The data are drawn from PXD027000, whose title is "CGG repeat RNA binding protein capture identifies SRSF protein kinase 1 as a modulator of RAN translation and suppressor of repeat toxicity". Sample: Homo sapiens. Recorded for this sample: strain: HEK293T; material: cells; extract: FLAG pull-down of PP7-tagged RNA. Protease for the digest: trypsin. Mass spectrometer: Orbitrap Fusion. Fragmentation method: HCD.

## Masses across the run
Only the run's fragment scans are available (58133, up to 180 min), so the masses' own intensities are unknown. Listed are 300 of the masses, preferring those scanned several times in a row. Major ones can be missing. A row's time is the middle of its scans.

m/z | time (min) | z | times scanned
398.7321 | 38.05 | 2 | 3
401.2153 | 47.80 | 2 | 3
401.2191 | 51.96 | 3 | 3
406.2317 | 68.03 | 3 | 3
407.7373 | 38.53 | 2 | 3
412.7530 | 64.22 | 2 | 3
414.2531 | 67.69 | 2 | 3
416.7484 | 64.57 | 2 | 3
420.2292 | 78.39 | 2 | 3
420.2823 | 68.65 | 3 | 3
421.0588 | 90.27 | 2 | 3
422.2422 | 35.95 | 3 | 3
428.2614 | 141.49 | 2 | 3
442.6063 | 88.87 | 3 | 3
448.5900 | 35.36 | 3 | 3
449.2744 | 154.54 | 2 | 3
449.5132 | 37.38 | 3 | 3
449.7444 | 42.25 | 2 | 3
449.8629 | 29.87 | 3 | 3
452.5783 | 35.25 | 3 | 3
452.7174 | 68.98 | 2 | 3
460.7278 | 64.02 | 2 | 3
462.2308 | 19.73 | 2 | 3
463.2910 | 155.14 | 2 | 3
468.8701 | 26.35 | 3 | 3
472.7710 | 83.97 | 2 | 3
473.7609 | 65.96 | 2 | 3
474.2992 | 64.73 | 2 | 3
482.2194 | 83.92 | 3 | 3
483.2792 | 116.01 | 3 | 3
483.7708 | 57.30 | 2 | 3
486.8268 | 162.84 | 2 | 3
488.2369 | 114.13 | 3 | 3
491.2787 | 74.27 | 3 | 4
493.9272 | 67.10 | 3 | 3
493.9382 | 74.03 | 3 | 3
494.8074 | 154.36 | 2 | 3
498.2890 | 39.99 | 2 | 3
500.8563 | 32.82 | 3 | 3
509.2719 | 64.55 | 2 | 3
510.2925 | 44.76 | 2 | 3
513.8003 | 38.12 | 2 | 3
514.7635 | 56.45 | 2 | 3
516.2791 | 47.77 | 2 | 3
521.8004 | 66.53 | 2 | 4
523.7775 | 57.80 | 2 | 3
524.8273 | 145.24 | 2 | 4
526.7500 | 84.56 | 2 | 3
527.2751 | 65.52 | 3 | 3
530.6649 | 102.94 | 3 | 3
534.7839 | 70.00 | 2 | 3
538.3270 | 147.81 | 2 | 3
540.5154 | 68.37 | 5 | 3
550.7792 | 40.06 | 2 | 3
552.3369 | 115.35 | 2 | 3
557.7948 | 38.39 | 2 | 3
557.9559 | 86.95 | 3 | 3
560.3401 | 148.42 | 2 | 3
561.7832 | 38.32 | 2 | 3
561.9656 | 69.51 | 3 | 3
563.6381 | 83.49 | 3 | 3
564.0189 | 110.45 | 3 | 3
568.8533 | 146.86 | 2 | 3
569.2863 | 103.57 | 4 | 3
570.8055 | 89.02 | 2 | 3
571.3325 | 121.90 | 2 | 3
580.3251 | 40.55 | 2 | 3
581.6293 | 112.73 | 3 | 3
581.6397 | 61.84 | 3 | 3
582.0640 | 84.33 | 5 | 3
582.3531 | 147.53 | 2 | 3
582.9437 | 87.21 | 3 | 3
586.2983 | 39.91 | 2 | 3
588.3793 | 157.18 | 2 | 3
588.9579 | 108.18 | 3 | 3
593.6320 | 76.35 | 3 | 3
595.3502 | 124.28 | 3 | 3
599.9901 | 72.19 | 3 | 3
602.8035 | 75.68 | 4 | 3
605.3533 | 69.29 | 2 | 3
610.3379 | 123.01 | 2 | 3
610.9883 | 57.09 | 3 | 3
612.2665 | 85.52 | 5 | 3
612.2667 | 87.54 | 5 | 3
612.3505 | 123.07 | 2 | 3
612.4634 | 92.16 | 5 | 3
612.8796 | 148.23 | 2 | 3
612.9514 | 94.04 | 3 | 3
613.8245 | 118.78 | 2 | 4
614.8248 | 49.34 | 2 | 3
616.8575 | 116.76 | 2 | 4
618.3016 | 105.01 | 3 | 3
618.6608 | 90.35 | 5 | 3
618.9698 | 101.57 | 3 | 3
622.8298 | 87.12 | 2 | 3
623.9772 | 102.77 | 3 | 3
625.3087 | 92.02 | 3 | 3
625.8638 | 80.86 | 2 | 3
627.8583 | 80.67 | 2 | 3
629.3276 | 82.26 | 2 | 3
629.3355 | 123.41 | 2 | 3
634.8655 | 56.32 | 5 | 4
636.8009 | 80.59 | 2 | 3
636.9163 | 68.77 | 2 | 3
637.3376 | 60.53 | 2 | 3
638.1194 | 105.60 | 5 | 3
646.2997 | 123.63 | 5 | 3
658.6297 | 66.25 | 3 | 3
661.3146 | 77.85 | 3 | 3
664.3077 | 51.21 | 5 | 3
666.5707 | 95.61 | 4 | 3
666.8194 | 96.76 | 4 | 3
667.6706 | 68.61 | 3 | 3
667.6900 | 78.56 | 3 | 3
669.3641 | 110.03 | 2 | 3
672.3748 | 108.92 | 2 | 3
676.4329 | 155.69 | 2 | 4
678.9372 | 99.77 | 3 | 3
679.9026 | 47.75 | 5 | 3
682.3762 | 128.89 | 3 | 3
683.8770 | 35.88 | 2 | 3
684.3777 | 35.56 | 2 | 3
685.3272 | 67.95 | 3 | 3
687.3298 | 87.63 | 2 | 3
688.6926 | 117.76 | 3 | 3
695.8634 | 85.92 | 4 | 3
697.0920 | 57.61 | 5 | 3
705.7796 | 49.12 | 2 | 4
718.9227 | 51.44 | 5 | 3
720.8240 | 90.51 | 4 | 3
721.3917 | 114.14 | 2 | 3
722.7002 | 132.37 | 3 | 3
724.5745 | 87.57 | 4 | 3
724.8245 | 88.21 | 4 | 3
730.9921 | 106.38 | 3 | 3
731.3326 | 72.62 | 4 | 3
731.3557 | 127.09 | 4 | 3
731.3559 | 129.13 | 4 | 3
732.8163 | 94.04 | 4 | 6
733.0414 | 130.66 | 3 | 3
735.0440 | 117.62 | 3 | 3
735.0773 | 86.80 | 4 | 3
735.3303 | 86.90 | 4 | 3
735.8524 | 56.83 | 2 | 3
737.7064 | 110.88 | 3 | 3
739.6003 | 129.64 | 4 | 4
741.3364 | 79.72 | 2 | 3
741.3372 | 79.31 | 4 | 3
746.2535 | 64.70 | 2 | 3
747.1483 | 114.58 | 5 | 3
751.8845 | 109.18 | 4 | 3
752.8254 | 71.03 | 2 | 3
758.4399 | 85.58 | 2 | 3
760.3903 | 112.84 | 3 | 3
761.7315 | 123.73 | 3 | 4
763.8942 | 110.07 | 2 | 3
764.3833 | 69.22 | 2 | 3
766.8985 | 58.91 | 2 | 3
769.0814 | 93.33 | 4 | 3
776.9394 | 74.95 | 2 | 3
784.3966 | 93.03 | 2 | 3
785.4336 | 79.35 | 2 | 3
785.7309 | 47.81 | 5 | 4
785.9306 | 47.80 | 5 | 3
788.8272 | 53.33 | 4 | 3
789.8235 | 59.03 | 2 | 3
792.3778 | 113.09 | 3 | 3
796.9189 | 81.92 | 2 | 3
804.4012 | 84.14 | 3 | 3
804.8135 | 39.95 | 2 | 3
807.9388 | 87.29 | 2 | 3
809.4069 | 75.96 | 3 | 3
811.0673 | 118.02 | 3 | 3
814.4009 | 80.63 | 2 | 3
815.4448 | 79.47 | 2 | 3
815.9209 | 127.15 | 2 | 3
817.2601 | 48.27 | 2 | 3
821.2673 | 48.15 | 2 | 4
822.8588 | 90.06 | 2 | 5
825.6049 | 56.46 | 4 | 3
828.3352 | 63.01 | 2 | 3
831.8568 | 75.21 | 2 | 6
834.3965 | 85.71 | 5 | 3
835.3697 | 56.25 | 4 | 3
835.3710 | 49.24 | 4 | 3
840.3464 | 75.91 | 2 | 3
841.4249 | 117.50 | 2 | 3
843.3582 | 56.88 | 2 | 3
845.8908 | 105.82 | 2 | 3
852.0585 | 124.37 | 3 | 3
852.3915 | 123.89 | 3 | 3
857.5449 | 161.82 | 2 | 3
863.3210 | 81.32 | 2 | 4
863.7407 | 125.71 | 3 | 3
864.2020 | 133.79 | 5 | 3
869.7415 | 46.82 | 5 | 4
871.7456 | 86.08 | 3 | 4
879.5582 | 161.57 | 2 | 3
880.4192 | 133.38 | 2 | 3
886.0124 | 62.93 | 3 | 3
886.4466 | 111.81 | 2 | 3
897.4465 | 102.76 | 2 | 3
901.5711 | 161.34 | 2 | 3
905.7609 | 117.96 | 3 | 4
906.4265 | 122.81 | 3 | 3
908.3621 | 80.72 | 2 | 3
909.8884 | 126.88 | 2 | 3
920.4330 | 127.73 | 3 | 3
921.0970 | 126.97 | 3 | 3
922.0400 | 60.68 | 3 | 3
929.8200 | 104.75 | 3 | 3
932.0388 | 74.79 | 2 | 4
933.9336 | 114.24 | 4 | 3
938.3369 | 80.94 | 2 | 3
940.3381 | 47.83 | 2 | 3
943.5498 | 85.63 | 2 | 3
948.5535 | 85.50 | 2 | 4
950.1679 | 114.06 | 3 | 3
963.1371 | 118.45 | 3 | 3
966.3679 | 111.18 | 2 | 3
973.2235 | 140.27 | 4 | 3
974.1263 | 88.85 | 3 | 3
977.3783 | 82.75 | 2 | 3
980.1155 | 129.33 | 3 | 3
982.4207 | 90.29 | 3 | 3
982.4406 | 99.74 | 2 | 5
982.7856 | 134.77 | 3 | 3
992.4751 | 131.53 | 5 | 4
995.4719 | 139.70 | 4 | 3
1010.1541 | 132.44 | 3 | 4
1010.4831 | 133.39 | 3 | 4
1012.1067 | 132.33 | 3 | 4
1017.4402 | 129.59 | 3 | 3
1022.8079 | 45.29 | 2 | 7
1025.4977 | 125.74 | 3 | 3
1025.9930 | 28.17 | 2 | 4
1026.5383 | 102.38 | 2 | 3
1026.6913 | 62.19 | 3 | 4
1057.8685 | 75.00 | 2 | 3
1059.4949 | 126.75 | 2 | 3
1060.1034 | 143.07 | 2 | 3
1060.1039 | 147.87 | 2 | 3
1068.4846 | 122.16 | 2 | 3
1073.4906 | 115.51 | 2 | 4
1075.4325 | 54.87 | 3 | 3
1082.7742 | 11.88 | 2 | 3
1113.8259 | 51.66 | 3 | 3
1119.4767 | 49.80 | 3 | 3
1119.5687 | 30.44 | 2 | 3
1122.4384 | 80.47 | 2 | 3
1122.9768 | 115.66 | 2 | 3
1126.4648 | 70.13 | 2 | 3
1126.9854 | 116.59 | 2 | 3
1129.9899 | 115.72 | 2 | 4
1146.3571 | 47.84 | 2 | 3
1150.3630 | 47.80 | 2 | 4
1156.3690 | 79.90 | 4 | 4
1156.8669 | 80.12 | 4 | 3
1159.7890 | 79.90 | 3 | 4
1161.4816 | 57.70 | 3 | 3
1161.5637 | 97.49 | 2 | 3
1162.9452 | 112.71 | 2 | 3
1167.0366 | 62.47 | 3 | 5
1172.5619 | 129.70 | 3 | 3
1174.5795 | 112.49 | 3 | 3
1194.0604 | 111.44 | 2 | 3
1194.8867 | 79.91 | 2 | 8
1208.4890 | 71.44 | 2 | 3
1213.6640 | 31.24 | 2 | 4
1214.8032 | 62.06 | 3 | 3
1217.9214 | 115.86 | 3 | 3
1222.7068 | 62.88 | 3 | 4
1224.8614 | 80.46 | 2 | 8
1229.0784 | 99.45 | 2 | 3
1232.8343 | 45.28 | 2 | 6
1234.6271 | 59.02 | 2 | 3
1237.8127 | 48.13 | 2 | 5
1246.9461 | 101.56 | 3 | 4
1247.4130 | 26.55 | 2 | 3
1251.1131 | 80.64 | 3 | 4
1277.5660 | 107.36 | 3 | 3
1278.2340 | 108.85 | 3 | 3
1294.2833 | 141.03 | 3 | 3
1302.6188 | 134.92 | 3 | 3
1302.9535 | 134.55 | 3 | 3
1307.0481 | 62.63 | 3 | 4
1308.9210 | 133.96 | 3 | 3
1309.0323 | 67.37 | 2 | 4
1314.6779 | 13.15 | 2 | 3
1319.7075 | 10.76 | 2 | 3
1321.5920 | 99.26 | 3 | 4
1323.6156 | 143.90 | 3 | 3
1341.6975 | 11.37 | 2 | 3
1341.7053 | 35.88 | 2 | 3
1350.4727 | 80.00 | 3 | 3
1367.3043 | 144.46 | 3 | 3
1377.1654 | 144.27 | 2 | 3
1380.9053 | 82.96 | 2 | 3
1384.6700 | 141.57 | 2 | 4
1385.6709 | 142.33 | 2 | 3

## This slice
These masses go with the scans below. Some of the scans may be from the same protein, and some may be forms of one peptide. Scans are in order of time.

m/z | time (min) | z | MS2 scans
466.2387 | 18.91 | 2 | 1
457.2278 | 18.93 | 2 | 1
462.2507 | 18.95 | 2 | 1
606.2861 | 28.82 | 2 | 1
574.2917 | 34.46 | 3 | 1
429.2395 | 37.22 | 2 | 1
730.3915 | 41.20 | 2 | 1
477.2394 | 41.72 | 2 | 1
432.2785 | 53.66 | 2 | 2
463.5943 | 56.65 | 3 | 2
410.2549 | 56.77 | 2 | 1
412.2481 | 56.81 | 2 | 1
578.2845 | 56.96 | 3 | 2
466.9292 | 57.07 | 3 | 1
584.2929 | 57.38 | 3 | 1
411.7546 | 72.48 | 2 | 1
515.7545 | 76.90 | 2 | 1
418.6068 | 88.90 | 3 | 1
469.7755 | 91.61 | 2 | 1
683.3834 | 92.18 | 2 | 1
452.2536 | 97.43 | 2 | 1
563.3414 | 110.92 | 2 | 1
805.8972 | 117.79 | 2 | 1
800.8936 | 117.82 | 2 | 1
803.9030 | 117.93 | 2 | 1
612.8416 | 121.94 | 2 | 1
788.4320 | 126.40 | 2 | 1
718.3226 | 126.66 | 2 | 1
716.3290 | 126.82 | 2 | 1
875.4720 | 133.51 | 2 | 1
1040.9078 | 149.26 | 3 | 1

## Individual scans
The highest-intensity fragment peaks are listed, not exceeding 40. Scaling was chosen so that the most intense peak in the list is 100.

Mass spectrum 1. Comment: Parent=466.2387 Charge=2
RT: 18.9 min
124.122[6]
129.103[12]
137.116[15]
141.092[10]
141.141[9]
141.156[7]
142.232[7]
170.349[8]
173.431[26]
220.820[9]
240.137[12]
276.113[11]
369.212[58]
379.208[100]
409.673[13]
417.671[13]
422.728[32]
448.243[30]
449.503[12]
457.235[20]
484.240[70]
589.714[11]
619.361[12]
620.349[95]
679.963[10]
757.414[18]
First choice: SSHK[Label:13C(6)15N(2)]DSPR[Label:13C(6)15N(4)] (prob. 99%)
Protein: U2 snRNP-associated SURP motif-containing protein (U2SURP, O15042)
Explained peaks:
y3	369.212
y6++	379.208
y7++	422.728
b4	448.243
prec-H2O++	457.235
y4	484.240
y5	620.349
y6	757.414

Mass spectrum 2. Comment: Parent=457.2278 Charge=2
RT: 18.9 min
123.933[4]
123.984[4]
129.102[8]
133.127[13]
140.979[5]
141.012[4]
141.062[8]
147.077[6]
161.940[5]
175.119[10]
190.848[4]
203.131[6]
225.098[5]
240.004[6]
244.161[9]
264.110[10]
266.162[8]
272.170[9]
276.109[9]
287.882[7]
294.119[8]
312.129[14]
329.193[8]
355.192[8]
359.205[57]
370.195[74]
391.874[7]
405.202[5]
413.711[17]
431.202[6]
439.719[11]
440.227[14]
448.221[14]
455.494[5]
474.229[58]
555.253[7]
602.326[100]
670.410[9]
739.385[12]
Compared with scan 1, this peptide measures about 18.02 Da lighter. Moved by the same mass, divided by the ion's charge: that scan's y5 to 602.326, y6 to 739.385, y6++ to 370.195, y7++ to 413.711.
First choice: SSHKDSPR (prob. 99%)
Protein: U2 snRNP-associated SURP motif-containing protein (U2SURP, O15042)
Explained peaks:
a2	147.077
y1	175.119
int. SH	225.098
int. HK	266.162
y2	272.170
b3-H2O	294.119
b3	312.129
y3	359.205
y6++	370.195
y7-NH3++	405.202
y7++	413.711
b4	440.227
prec-H2O++	448.221
y4	474.229
b5	555.253
y5	602.326
y6	739.385

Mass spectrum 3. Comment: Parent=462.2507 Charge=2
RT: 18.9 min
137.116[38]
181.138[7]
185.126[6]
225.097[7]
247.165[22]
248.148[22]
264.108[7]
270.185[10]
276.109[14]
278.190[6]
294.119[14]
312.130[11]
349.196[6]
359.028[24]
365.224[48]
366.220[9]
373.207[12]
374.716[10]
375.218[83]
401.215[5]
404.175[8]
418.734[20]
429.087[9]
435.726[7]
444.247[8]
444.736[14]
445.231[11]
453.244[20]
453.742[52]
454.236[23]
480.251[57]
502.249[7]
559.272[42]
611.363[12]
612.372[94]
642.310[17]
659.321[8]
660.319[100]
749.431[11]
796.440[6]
Compared with scan 2, the neutral mass is about 10.05 Da heavier. The peaks in common include scan 2's b3. Moved by the same mass, divided by the ion's charge: that scan's y5 to 612.372, y6 to 749.431, y6++ to 375.218, y7++ to 418.734.
First choice: SSHK[Label:2H(4)]DSPR[Label:13C(6)] (prob. 99%)
Protein: U2 snRNP-associated SURP motif-containing protein (U2SURP, O15042)
Explained peaks:
y1	181.138
int. SH	225.097
int. HK[Label:2H(4)]	270.185
y2	278.190
b3-H2O	294.119
b3	312.130
y3	365.224
y6-H2O++	366.220
y6++	375.218
y7++	418.734
b4	444.247
prec-H2O++	453.244
prec-NH3++	453.742
y4	480.251
b5	559.272
y5	612.372
y6	749.431

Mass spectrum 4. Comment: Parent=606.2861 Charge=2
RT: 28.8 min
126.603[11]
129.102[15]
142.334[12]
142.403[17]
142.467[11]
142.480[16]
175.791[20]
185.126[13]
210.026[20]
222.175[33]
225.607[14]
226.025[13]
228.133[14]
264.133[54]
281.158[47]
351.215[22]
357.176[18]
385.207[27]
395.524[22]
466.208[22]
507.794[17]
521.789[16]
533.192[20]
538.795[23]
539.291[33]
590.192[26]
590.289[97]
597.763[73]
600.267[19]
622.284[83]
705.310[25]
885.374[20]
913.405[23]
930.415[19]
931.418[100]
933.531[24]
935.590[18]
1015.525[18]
First choice: NR[Label:13C(6)15N(4)]PEDYQGGR[Label:13C(6)15N(4)] (prob. 99%)
Protein: Protein disulfide-isomerase A6 (PDIA6, Q15084)
Explained peaks:
y1	185.126
b2-NH3	264.133
b2	281.158
y8++	466.208
y5	590.289
prec-NH3++	597.763
b5	622.284
y6	705.310
b7	913.405
y8	931.418

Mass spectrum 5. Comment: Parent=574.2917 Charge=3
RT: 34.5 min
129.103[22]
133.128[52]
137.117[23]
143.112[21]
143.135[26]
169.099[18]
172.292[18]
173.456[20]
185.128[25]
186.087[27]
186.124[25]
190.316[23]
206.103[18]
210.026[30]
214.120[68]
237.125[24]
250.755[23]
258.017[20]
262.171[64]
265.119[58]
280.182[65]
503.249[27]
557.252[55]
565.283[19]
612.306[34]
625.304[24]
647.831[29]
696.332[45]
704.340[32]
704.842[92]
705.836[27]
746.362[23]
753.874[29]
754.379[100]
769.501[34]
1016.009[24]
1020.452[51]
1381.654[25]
First choice: GGVVNAAK[Label:2H(4)]EEHETDEK[Label:2H(4)] (prob. 90%)
Protein: U2 snRNP-associated SURP motif-containing protein (U2SURP, O15042)
Explained peaks:
y1-H2O	133.128
int. NA	186.087
a3	186.124
b3	214.120
y2-H2O	262.171
y2	280.182
y10++	612.306
y5	625.304
y11++	647.831
y12-NH3++	696.332
y12++	704.842
y13++	754.379
y8	1020.452

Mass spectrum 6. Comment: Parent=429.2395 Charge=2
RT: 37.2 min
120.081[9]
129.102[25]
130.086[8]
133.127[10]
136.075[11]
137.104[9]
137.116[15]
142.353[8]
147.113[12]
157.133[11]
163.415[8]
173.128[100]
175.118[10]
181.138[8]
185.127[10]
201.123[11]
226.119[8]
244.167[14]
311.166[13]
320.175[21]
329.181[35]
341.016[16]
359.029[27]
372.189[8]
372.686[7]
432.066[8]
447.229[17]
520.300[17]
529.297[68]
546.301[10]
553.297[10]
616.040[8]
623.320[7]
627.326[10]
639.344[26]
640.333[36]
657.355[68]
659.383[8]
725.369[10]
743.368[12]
First choice: SLQTVSGR[Label:13C(6)15N(4)] (prob. 95%)
Protein: Apoptosis inhibitor 5 (API5, Q9BZZ5)
Explained peaks:
a2	173.128
y1	185.127
b2	201.123
y6-H2O++	320.175
b3	329.181
b5	529.297
y6-H2O	639.344
y6-NH3	640.333
y6	657.355

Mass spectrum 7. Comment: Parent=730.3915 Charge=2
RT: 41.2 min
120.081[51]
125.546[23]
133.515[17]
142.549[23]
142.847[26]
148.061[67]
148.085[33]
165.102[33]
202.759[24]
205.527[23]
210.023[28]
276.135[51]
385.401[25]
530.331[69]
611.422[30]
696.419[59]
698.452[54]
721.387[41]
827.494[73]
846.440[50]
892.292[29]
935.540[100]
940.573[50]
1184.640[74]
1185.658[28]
First choice: FQDELESGK[Label:13C(6)15N(2)]R[Label:13C(6)15N(4)]PK[Label:13C(6)15N(2)] (prob. 90%)
Protein: U2 snRNP-associated SURP motif-containing protein (U2SURP, O15042)
Explained peaks:
imm(F)	120.081
b2	276.135
y5	611.422
y6	698.452
prec-H2O++	721.387
y7	827.494
y8	940.573
y10	1184.640

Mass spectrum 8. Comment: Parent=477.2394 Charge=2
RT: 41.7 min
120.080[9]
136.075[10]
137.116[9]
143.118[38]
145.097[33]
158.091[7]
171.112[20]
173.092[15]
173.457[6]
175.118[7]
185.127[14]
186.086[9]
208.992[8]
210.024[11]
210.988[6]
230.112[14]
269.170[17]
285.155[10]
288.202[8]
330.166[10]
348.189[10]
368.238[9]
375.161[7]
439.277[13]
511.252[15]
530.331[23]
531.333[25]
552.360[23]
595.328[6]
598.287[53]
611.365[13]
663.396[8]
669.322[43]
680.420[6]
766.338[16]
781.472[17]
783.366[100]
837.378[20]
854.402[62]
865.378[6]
First choice: VANASYYR[Label:13C(6)15N(4)] (prob. 99%)
Protein: U2 snRNP-associated SURP motif-containing protein (U2SURP, O15042)
Explained peaks:
imm(Y)	136.075
a2	143.118
int. AN-CO	158.091
b2	171.112
y1	185.127
int. AN	186.086
b3	285.155
y2	348.189
y3	511.252
y4	598.287
y5	669.322
y6-NH3	766.338
y6	783.366
y7-NH3	837.378
y7	854.402

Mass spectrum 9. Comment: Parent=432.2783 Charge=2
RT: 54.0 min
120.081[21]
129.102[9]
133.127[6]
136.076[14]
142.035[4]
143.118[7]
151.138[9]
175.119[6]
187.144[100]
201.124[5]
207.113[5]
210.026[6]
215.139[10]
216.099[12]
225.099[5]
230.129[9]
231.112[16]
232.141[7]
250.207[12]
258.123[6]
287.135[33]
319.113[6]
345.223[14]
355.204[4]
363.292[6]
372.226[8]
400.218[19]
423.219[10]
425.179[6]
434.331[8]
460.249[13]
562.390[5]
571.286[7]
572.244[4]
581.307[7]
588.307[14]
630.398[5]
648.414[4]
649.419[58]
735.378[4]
First choice: TLSQAIVK[Label:2H(4)] (prob. 99%)
Protein: U2 snRNP-associated SURP motif-containing protein (U2SURP, O15042)
Explained peaks:
y1-H2O	133.127
y1	151.138
a2	187.144
int. LS	201.124
b2	215.139
int. SQ	216.099
y2	250.207
int. SQA	287.135
y3	363.292
int. LSQA	400.218
y4	434.331
y5	562.390
y6	649.419

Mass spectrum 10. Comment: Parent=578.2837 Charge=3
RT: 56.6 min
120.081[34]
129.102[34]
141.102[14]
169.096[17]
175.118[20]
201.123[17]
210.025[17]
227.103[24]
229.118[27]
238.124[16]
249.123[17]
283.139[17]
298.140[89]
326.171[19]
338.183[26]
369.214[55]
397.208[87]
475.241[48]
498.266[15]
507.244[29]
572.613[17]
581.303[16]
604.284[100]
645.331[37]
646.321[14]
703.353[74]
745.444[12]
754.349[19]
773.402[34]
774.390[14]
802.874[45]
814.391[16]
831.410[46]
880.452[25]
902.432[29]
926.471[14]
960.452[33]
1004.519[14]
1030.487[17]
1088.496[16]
First choice: KPGQSFQEQVEHYR (prob. 99%)
Protein: U2 snRNP-associated SURP motif-containing protein (U2SURP, O15042)
Explained peaks:
imm(F)	120.081
y1	175.118
int. VE-CO	201.123
int. VE	229.118
y3++	238.124
int. PGQ	283.139
y2	338.183
y3	475.241
b5	498.266
b9-NH3++	507.244
prec-NH3+++	572.613
y4	604.284
b6	645.331
y5	703.353
y12++	754.349
b7	773.402
y13++	802.874
y6-NH3	814.391
y6	831.410
b8	902.432
y7	960.452
b9	1030.487

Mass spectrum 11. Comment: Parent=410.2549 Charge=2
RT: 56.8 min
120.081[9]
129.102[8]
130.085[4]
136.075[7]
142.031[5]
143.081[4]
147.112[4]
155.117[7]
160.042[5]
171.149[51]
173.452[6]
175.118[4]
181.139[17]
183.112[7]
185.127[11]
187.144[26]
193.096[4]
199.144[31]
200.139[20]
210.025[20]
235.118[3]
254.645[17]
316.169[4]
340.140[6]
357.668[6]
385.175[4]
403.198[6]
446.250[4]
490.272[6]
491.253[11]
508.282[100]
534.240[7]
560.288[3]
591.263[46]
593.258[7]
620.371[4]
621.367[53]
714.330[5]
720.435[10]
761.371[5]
First choice: VVIPTER[Label:13C(6)] (prob. 98%)
Protein: U2 snRNP-associated SURP motif-containing protein (U2SURP, O15042)
Explained peaks:
a2	171.149
y1	181.139
b2	199.144
y4++	254.645
y4-H2O	490.272
y4-NH3	491.253
y4	508.282
y5	621.367
y6	720.435

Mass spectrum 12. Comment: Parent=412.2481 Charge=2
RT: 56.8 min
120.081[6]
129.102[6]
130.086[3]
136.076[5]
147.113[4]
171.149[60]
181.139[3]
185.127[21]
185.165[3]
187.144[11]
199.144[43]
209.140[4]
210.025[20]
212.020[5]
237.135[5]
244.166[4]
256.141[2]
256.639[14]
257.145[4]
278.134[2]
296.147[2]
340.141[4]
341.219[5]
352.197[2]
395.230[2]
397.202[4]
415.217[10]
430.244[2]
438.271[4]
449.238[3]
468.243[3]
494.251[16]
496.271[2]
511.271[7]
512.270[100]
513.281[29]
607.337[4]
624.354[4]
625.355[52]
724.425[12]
Against scan 11, the neutral mass is about 3.99 Da heavier. Recurring here: that scan's b2. Moved by the same mass, divided by the ion's charge: that scan's y1 to 185.127, y4 to 512.270, y4++ to 256.639, y5 to 625.355, y6 to 724.425.
First choice: VVIPTER[Label:13C(6)15N(4)] (prob. 99%)
Protein: U2 snRNP-associated SURP motif-containing protein (U2SURP, O15042)
Explained peaks:
a2	171.149
y1	185.127
b2	199.144
y4++	256.639
y3	415.217
y4	512.270
y5	625.355
y6	724.425

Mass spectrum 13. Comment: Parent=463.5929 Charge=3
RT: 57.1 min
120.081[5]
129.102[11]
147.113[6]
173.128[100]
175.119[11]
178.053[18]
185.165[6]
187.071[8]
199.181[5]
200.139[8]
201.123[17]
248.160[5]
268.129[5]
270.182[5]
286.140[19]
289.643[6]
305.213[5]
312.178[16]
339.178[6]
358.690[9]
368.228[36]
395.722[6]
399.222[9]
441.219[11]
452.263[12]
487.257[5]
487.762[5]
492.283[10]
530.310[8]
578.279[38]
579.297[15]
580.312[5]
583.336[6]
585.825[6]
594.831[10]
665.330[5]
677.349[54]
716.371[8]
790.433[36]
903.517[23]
First choice: TVEGVLIVHEHR (prob. 99%)
Protein: Cleavage and polyadenylation specificity factor subunit 5 (NUDT21, O43809)
Explained peaks:
a2	173.128
y1	175.119
int. EG	187.071
b2	201.123
int. VEG-H2O	268.129
int. GVL	270.182
int. VEG	286.140
y4++	289.643
y2	312.178
y5++	339.178
y6++	395.722
int. EGVL	399.222
y3	441.219
y7++	452.263
y9++	530.310
y4	578.279
y10-H2O++	585.825
y10++	594.831
y5	677.349
y6	790.433
y7	903.517

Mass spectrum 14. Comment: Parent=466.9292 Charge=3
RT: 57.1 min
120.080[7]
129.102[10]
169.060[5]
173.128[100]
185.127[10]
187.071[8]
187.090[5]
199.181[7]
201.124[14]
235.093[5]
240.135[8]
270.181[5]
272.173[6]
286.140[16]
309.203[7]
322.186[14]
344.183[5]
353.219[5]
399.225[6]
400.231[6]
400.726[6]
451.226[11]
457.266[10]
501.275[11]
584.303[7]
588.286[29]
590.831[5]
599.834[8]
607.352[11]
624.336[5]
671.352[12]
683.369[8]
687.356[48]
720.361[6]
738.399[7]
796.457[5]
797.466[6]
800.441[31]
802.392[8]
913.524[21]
Against scan 13, this peptide measures about 10.01 Da heavier. The peaks in common include scan 13's b2. Moved by the same mass: that scan's y1 to 185.127, y2 to 322.186, y3 to 451.226, y4 to 588.286, y5 to 687.356.
First choice: TVEGVLIVHEHR[Label:13C(6)15N(4)] (prob. 99%)
Protein: Cleavage and polyadenylation specificity factor subunit 5 (NUDT21, O43809)
Explained peaks:
int. EG-H2O	169.060
a2	173.128
y1	185.127
int. EG	187.071
b2	201.124
int. GVL	270.181
int. VEG	286.140
y2	322.186
y5++	344.183
int. EGVL	399.225
y6++	400.726
y3	451.226
y7++	457.266
y4	588.286
y10-H2O++	590.831
y10++	599.834
y5	687.356
y6	800.441
y7	913.524

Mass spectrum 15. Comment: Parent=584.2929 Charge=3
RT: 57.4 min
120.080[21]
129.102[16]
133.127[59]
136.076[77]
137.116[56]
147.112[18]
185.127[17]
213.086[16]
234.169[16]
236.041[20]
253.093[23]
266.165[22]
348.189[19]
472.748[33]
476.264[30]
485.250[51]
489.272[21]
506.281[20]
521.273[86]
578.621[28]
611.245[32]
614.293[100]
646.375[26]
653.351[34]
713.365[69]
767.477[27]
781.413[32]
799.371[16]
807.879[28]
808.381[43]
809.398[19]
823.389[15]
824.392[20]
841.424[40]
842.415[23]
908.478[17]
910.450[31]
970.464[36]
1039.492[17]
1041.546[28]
First choice: K[Label:13C(6)15N(2)]PGQSFQEQVEHYR[Label:13C(6)15N(4)] (prob. 99%)
Protein: U2 snRNP-associated SURP motif-containing protein (U2SURP, O15042)
Explained peaks:
imm(F)	120.080
imm(Y)	136.076
y1	185.127
b2	234.169
y2	348.189
y3	485.250
b5	506.281
prec-NH3+++	578.621
y4	614.293
b6	653.351
y5	713.365
b7	781.413
y13-NH3++	799.371
y13++	807.879
y13++ iso1	808.381
y6-NH3	824.392
y6	841.424
b8	910.450
y7	970.464

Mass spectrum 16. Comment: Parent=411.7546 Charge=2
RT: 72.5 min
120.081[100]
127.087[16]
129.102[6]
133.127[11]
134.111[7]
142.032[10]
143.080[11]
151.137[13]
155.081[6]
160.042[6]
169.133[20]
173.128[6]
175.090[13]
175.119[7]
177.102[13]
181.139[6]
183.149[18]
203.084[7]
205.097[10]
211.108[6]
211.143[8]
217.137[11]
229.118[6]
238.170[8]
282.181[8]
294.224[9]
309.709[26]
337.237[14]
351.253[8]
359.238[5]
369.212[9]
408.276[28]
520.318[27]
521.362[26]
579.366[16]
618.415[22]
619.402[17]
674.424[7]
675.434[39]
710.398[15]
First choice: FGPLASVK[Label:2H(4)] (prob. 99%)
Protein: U2 snRNP-associated SURP motif-containing protein (U2SURP, O15042)
Explained peaks:
imm(F)	120.081
int. GP-CO	127.087
y1-H2O	133.127
y1-NH3	134.111
y1	151.137
int. GP	155.081
a2	177.102
int. PL-CO	183.149
b2	205.097
int. PL	211.143
int. PLA	282.181
y6++	309.709
y3	337.237
int. PLAS	369.212
y4	408.276
y5	521.362
y6	618.415
y7	675.434

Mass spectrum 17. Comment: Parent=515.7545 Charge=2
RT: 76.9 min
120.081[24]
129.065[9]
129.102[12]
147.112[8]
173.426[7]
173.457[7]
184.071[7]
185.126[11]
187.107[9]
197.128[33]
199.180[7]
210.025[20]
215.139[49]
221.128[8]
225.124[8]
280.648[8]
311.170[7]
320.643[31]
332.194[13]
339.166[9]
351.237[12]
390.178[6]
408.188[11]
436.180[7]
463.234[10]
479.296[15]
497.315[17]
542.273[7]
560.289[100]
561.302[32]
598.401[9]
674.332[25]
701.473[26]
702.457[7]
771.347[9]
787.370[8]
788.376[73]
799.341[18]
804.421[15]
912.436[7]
First choice: EINNPMFR[Label:13C(6)15N(4)] (prob. 99%)
Protein: U2 snRNP-associated SURP motif-containing protein (U2SURP, O15042)
Explained peaks:
imm(F)	120.081
y1	185.126
a2	215.139
b2-H2O	225.124
y4++	280.648
y2	332.194
b3-H2O	339.166
y3	463.234
y4	560.289
y5	674.332
y6-NH3	771.347
y6	788.376

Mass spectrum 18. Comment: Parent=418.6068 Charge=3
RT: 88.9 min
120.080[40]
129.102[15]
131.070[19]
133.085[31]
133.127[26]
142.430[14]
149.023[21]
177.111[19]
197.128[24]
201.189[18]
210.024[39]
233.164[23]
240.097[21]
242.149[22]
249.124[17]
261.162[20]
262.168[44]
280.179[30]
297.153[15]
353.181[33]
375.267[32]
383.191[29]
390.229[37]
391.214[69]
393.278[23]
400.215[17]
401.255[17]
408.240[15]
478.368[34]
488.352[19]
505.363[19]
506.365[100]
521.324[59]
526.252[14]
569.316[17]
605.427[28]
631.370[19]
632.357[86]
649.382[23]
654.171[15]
First choice: K[Label:2H(4)]LFLVQLQEK[Label:2H(4)] (prob. 99%)
Protein: Cleavage and polyadenylation specificity factor subunit 5 (NUDT21, O43809)
Explained peaks:
imm(F)	120.080
y1-H2O	133.127
int. QL	242.149
y4++	261.162
y2-H2O	262.168
y2	280.179
b3-H2O	375.267
y3-H2O	390.229
y3-NH3	391.214
b3	393.278
y3	408.240
a4	478.368
b4-H2O	488.352
b4	506.365
y4	521.324
b5	605.427
y5-H2O	631.370
y5-NH3	632.357
y5	649.382

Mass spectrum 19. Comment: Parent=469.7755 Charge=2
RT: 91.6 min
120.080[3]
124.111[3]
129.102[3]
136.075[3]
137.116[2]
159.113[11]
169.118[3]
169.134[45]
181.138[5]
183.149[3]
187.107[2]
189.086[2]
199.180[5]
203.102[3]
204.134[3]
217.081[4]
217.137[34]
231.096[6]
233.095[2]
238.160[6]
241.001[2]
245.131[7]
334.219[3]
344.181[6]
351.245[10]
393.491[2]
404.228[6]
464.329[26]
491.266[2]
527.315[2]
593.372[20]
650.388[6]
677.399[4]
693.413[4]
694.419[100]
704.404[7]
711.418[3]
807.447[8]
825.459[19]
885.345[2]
First choice: LMTEILGR[Label:13C(6)] (prob. 99%)
Protein: Cleavage and polyadenylation specificity factor subunit 5 (NUDT21, O43809)
Explained peaks:
y1	181.138
int. TE-CO	203.102
a2	217.137
int. TE	231.096
int. MT	233.095
y2	238.160
b2	245.131
y3-NH3	334.219
int. TEI	344.181
y3	351.245
y7-H2O++	404.228
y4	464.329
y5	593.372
y6-NH3	677.399
y6	694.419
y7-H2O	807.447
y7	825.459

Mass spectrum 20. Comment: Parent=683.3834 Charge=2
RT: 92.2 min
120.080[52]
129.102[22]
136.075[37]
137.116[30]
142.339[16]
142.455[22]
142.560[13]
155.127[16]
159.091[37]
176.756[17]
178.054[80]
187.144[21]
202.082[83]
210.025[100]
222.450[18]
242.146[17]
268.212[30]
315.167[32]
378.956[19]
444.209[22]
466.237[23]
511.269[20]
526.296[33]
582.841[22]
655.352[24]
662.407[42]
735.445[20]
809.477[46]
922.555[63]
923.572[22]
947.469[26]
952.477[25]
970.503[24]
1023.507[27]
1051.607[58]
First choice: SNLELFK[Label:13C(6)15N(2)]EELK[Label:13C(6)15N(2)] (prob. 99%)
Protein: U2 snRNP-associated SURP motif-containing protein (U2SURP, O15042)
Explained peaks:
imm(F)	120.080
y1-H2O	137.116
y1	155.127
b2	202.082
y2	268.212
b3	315.167
b4	444.209
y4	526.296
y9++	582.841
y5	662.407
y6	809.477
y7	922.555
y8	1051.607

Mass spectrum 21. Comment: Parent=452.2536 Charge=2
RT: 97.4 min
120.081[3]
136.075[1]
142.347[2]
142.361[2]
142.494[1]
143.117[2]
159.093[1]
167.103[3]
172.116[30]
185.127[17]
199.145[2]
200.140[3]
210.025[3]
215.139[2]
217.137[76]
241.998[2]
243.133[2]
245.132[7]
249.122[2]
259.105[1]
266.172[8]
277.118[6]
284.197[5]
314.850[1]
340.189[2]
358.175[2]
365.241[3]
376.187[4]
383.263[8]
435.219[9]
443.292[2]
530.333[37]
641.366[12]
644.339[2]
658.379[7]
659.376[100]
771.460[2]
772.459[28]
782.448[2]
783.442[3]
First choice: MIEFVVR[Label:13C(6)15N(4)] (prob. 99%)
Protein: U2 snRNP-associated SURP motif-containing protein (U2SURP, O15042)
Explained peaks:
imm(F)	120.081
y1	185.127
int. VV	199.145
int. IE-CO	215.139
a2	217.137
int. IE	243.133
b2	245.132
int. EF-CO	249.122
int. EF	277.118
y2	284.197
int. EFV-H2O	358.175
int. EFV	376.187
y3	383.263
y4	530.333
y5-H2O	641.366
y5	659.376
y6	772.459

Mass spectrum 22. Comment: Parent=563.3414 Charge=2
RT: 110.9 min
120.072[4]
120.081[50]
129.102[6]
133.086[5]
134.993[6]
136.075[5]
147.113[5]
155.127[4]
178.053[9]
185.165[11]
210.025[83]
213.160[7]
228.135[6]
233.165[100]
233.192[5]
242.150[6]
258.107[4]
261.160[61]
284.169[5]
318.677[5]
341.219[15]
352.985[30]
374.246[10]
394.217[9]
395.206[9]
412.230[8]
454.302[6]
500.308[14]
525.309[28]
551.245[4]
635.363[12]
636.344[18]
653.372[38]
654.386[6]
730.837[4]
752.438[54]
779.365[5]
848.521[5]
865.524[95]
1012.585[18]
First choice: LFLVQLQEK[Label:13C(6)15N(2)] (prob. 99%)
Protein: Cleavage and polyadenylation specificity factor subunit 5 (NUDT21, O43809)
Explained peaks:
imm(F)	120.081
y1	155.127
int. LV-CO	185.165
int. LV	213.160
int. VQ	228.135
a2	233.165
int. QL	242.150
int. QE	258.107
b2	261.160
y2	284.169
y5-NH3++	318.677
int. LVQ	341.219
b3	374.246
y3-H2O	394.217
y3-NH3	395.206
y3	412.230
int. LVQL	454.302
y4	525.309
y5-H2O	635.363
y5-NH3	636.344
y5	653.372
y6	752.438
y7	865.524
y8	1012.585

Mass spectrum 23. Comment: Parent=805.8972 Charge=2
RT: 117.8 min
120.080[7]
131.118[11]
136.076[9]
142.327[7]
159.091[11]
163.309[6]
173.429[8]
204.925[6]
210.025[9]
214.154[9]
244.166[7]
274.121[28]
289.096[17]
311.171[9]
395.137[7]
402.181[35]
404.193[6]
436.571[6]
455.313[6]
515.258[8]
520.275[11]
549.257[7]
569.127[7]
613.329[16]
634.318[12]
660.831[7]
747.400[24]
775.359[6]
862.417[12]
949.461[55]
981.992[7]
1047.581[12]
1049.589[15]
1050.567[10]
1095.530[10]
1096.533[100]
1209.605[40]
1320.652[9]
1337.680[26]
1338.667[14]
First choice: LC[Carbamidomethyl]QIFSDLNATYR[Label:13C(6)15N(4)] (prob. 99%)
Protein: U2 snRNP-associated SURP motif-containing protein (U2SURP, O15042)
Explained peaks:
imm(F)	120.080
imm(Y)	136.076
b2	274.121
int. C[Carbamidomethyl]Q	289.096
b3	402.181
b4	515.258
y4	520.275
y5	634.318
y11-NH3++	660.831
y6	747.400
y7	862.417
y8	949.461
y9	1096.533
y10	1209.605
y11-NH3	1320.652
y11	1337.680

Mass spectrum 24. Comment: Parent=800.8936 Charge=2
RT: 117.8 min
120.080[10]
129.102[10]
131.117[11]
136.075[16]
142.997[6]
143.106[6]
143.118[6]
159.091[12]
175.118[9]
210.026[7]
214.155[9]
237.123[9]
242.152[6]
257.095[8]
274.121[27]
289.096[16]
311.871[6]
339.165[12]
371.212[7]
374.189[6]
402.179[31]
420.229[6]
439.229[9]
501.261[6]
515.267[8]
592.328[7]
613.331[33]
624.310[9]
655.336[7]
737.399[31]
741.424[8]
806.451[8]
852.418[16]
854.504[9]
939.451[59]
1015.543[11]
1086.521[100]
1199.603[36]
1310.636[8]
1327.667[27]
Relative to scan 23, this peptide measures about 10.01 Da lighter. Shared peaks include that scan's b2, b3 and b4. Moved by the same mass: scan 23's y5 to 624.310, y6 to 737.399, y7 to 852.418, y8 to 939.451, y9 to 1086.521.
First choice: LC[Carbamidomethyl]QIFSDLNATYR (prob. 99%)
Protein: U2 snRNP-associated SURP motif-containing protein (U2SURP, O15042)
Explained peaks:
imm(F)	120.080
imm(Y)	136.075
y1	175.118
int. QI-CO	214.155
int. QI	242.152
b2	274.121
int. C[Carbamidomethyl]Q	289.096
a3	374.189
b3	402.179
y3	439.229
b4	515.267
y5	624.310
y11-H2O++	655.336
y6	737.399
y7	852.418
y8	939.451
y9	1086.521
y10	1199.603
y11-NH3	1310.636
y11	1327.667

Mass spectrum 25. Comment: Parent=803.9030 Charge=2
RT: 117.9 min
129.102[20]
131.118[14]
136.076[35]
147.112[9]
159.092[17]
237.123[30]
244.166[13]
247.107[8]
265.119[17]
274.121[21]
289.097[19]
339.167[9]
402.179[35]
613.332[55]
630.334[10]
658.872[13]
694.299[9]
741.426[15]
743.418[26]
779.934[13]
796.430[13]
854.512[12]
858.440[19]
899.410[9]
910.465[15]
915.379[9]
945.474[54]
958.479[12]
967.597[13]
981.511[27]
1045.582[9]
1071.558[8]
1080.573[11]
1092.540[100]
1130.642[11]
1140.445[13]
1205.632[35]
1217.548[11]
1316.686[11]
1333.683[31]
Relative to scan 24, the neutral mass is about 6.02 Da heavier. Recurring here: that scan's b2 and b3. Shifted by that mass: that scan's y5 to 630.334, y6 to 743.418, y7 to 858.440, y8 to 945.474, y9 to 1092.540.
First choice: LC[Carbamidomethyl]QIFSDLNATYR[Label:13C(6)] (prob. 99%)
Protein: U2 snRNP-associated SURP motif-containing protein (U2SURP, O15042)
Explained peaks:
imm(Y)	136.076
int. TY-CO	237.123
int. TY-H2O	247.107
int. TY	265.119
b2	274.121
int. C[Carbamidomethyl]Q	289.097
b3	402.179
y5	630.334
y6	743.418
y7	858.440
y8	945.474
y9	1092.540
y10	1205.632
y11	1333.683

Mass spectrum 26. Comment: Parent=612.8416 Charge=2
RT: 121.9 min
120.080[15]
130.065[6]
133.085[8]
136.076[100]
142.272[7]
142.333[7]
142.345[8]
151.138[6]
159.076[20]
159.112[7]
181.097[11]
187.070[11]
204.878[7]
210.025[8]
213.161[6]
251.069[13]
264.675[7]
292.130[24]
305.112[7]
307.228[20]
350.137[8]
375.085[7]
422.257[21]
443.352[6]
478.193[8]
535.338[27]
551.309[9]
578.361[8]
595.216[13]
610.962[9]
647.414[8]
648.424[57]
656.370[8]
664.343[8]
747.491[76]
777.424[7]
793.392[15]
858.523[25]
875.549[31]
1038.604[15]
First choice: DAYQVILDGVK[Label:2H(4)] (prob. 99%)
Protein: Apoptosis inhibitor 5 (API5, Q9BZZ5)
Explained peaks:
imm(Y)	136.076
y1	151.138
a2	159.076
b2	187.070
int. VI	213.161
int. YQ	292.130
y3	307.228
b3	350.137
y4	422.257
b4	478.193
y5	535.338
y6	648.424
y7	747.491
y8-NH3	858.523
y8	875.549
y9	1038.604

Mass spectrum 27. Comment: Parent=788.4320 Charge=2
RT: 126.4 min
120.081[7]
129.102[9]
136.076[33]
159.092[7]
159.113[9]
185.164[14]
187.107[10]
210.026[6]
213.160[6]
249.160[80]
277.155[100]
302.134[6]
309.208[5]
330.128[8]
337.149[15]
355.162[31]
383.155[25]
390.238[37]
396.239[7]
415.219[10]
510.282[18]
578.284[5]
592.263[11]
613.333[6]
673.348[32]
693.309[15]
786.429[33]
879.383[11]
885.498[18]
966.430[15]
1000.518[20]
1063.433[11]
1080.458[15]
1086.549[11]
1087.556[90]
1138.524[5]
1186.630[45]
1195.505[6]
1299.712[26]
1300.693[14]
First choice: LYLVSDVLYNSSAK[Label:2H(4)] (prob. 99%)
Protein: U2 snRNP-associated SURP motif-containing protein (U2SURP, O15042)
Explained peaks:
imm(Y)	136.076
int. VS-CO	159.113
int. LV-CO	185.164
int. VS	187.107
int. LV	213.160
a2	249.160
b2	277.155
int. VSD	302.134
y3	309.208
b3	390.238
y4	396.239
int. LVSD	415.219
y5	510.282
y6	673.348
y7	786.429
y8	885.498
y9	1000.518
y10	1087.556
y11	1186.630
y12	1299.712

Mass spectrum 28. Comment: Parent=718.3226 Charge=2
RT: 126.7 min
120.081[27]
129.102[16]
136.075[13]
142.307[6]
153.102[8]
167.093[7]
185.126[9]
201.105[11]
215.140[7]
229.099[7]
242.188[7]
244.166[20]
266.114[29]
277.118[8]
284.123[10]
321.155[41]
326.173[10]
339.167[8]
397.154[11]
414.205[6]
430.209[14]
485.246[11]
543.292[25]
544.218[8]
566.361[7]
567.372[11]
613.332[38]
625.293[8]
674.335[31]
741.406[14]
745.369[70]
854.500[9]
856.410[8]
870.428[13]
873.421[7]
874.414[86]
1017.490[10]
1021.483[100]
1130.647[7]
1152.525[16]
First choice: EGPMFEAMIMNR[Label:13C(6)15N(4)] (prob. 99%)
Protein: U2 snRNP-associated SURP motif-containing protein (U2SURP, O15042)
Explained peaks:
imm(F)	120.081
y1	185.126
int. PM-CO	201.105
int. PM	229.099
b3-H2O	266.114
int. FE	277.118
b3	284.123
b4-H2O	397.154
y3	430.209
y4	543.292
b5-H2O	544.218
y10++	625.293
y5	674.335
y6	745.369
y7-H2O	856.410
y7	874.414
y8	1021.483
y9	1152.525

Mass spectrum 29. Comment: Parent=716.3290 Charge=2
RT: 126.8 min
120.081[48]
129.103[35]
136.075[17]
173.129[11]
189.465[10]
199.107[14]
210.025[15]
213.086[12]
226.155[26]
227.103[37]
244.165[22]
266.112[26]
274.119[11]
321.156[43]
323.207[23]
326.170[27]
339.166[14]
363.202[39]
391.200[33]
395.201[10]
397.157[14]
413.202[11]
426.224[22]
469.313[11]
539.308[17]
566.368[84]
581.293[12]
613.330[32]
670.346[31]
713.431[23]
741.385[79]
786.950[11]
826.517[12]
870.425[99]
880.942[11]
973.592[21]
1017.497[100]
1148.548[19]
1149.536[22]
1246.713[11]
Relative to scan 28, this peptide measures about 3.99 Da lighter. Moved by the same mass: that scan's y3 to 426.224, y4 to 539.308, y5 to 670.346, y6 to 741.385, y7 to 870.425.
First choice: EGPMFEAMIMNR[Label:13C(6)] (prob. 99%)
Protein: U2 snRNP-associated SURP motif-containing protein (U2SURP, O15042)
Explained peaks:
imm(F)	120.081
b3-H2O	266.112
b4-H2O	397.157
y3	426.224
y4	539.308
y5	670.346
y6	741.385
y7	870.425
y8	1017.497
y9	1148.548

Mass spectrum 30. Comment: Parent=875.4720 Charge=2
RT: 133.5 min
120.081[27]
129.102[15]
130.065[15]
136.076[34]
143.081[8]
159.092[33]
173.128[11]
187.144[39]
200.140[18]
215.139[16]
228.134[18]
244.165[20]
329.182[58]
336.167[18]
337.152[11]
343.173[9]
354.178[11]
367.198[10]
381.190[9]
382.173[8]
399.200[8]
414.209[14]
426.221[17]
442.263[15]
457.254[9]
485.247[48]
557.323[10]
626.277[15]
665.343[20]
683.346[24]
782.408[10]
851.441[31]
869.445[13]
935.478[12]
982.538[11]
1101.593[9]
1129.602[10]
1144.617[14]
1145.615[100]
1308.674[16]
First choice: TINLYPLTNYTFGTK[Label:2H(4)] (prob. 90%)
Protein: Cleavage and polyadenylation specificity factor subunit 5 (NUDT21, O43809)
Explained peaks:
imm(F)	120.081
imm(Y)	136.076
a2	187.144
int. IN-CO	200.140
b2	215.139
int. IN	228.134
b3	329.182
b4	442.263
y5	557.323
y8	935.478
y10	1145.615
y11	1308.674

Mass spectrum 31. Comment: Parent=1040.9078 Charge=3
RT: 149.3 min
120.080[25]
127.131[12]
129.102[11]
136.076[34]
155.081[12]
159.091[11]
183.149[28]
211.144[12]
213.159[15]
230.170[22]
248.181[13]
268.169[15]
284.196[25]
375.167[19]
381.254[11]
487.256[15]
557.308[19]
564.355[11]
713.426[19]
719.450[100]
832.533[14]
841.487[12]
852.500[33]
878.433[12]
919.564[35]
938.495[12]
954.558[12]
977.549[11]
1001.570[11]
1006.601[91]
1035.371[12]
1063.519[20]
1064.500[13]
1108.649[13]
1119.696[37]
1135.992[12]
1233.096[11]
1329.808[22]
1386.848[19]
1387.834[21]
First choice: LVAAPLFELYDNAPGYGPIISSLPQLLSR[Label:13C(6)] (prob. 99%)
Protein: Cleavage and polyadenylation specificity factor subunit 5 (NUDT21, O43809)
Explained peaks:
imm(F)	120.080
imm(Y)	136.076
int. PG	155.081
int. PL-CO	183.149
int. PL	211.144
b2	213.159
y2	268.169
b3	284.196
int. PGYG	375.167
y3	381.254
int. PLFE	487.256
y6	719.450
y7	832.533
b8	841.487
y16++	852.500
y8	919.564
b9	954.558
y9	1006.601
y10	1119.696
y12	1329.808
y13	1386.848

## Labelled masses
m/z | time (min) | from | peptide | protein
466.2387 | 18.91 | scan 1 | SSHK[Label:13C(6)15N(2)]DSPR[Label:13C(6)15N(4)] | U2SURP
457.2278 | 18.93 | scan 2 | SSHKDSPR | U2SURP
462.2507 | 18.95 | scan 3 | SSHK[Label:2H(4)]DSPR[Label:13C(6)] | U2SURP
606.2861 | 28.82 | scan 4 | NR[Label:13C(6)15N(4)]PEDYQGGR[Label:13C(6)15N(4)] | PDIA6
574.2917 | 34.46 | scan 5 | GGVVNAAK[Label:2H(4)]EEHETDEK[Label:2H(4)] | U2SURP
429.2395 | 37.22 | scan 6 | SLQTVSGR[Label:13C(6)15N(4)] | API5
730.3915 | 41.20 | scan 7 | FQDELESGK[Label:13C(6)15N(2)]R[Label:13C(6)15N(4)]PK[Label:13C(6)15N(2)] | U2SURP
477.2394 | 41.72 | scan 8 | VANASYYR[Label:13C(6)15N(4)] | U2SURP
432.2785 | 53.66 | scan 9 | TLSQAIVK[Label:2H(4)] | U2SURP
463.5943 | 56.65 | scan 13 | TVEGVLIVHEHR | NUDT21
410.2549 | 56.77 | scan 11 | VVIPTER[Label:13C(6)] | U2SURP
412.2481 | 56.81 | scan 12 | VVIPTER[Label:13C(6)15N(4)] | U2SURP
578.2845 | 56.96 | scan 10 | KPGQSFQEQVEHYR | U2SURP
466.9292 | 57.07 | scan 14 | TVEGVLIVHEHR[Label:13C(6)15N(4)] | NUDT21
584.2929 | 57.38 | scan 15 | K[Label:13C(6)15N(2)]PGQSFQEQVEHYR[Label:13C(6)15N(4)] | U2SURP
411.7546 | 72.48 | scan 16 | FGPLASVK[Label:2H(4)] | U2SURP
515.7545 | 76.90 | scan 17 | EINNPMFR[Label:13C(6)15N(4)] | U2SURP
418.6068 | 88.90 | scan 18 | K[Label:2H(4)]LFLVQLQEK[Label:2H(4)] | NUDT21
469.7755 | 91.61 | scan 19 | LMTEILGR[Label:13C(6)] | NUDT21
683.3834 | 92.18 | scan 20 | SNLELFK[Label:13C(6)15N(2)]EELK[Label:13C(6)15N(2)] | U2SURP
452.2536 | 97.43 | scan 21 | MIEFVVR[Label:13C(6)15N(4)] | U2SURP
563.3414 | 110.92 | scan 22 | LFLVQLQEK[Label:13C(6)15N(2)] | NUDT21
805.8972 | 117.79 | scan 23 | LC[Carbamidomethyl]QIFSDLNATYR[Label:13C(6)15N(4)] | U2SURP
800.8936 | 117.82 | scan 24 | LC[Carbamidomethyl]QIFSDLNATYR | U2SURP
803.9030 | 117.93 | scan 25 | LC[Carbamidomethyl]QIFSDLNATYR[Label:13C(6)] | U2SURP
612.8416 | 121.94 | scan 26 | DAYQVILDGVK[Label:2H(4)] | API5
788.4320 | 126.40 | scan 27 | LYLVSDVLYNSSAK[Label:2H(4)] | U2SURP
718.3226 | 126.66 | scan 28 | EGPMFEAMIMNR[Label:13C(6)15N(4)] | U2SURP
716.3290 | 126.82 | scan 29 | EGPMFEAMIMNR[Label:13C(6)] | U2SURP
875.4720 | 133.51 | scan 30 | TINLYPLTNYTFGTK[Label:2H(4)] | NUDT21
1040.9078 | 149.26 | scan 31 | LVAAPLFELYDNAPGYGPIISSLPQLLSR[Label:13C(6)] | NUDT21

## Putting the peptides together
- Scans 1, 2, 3, 5, 7, 8, 9, 10, 11, 12, 15, 16, 17, 20, 21, 23, 24, 25, 27, 28 and 29: 14 peptides of U2 snRNP-associated SURP motif-containing protein (U2SURP, O15042). These scans cover residues 138-153, 202-212, 297-304, 411-425, 434-460, 595-616, 623-635, 854-879 and 969-976 of its 1029 residues.
- Scans 6 and 26: 2 peptides of Apoptosis inhibitor 5 (API5, Q9BZZ5). These scans cover residues 26-36 and 203-210 of its 524 residues.
- Scans 13, 14, 18, 19, 22, 30 and 31: 6 peptides of Cleavage and polyadenylation specificity factor subunit 5 (NUDT21, O43809). These scans cover residues 36-50, 79-90, 124-131, 173-182 and 193-221 of its 227 residues.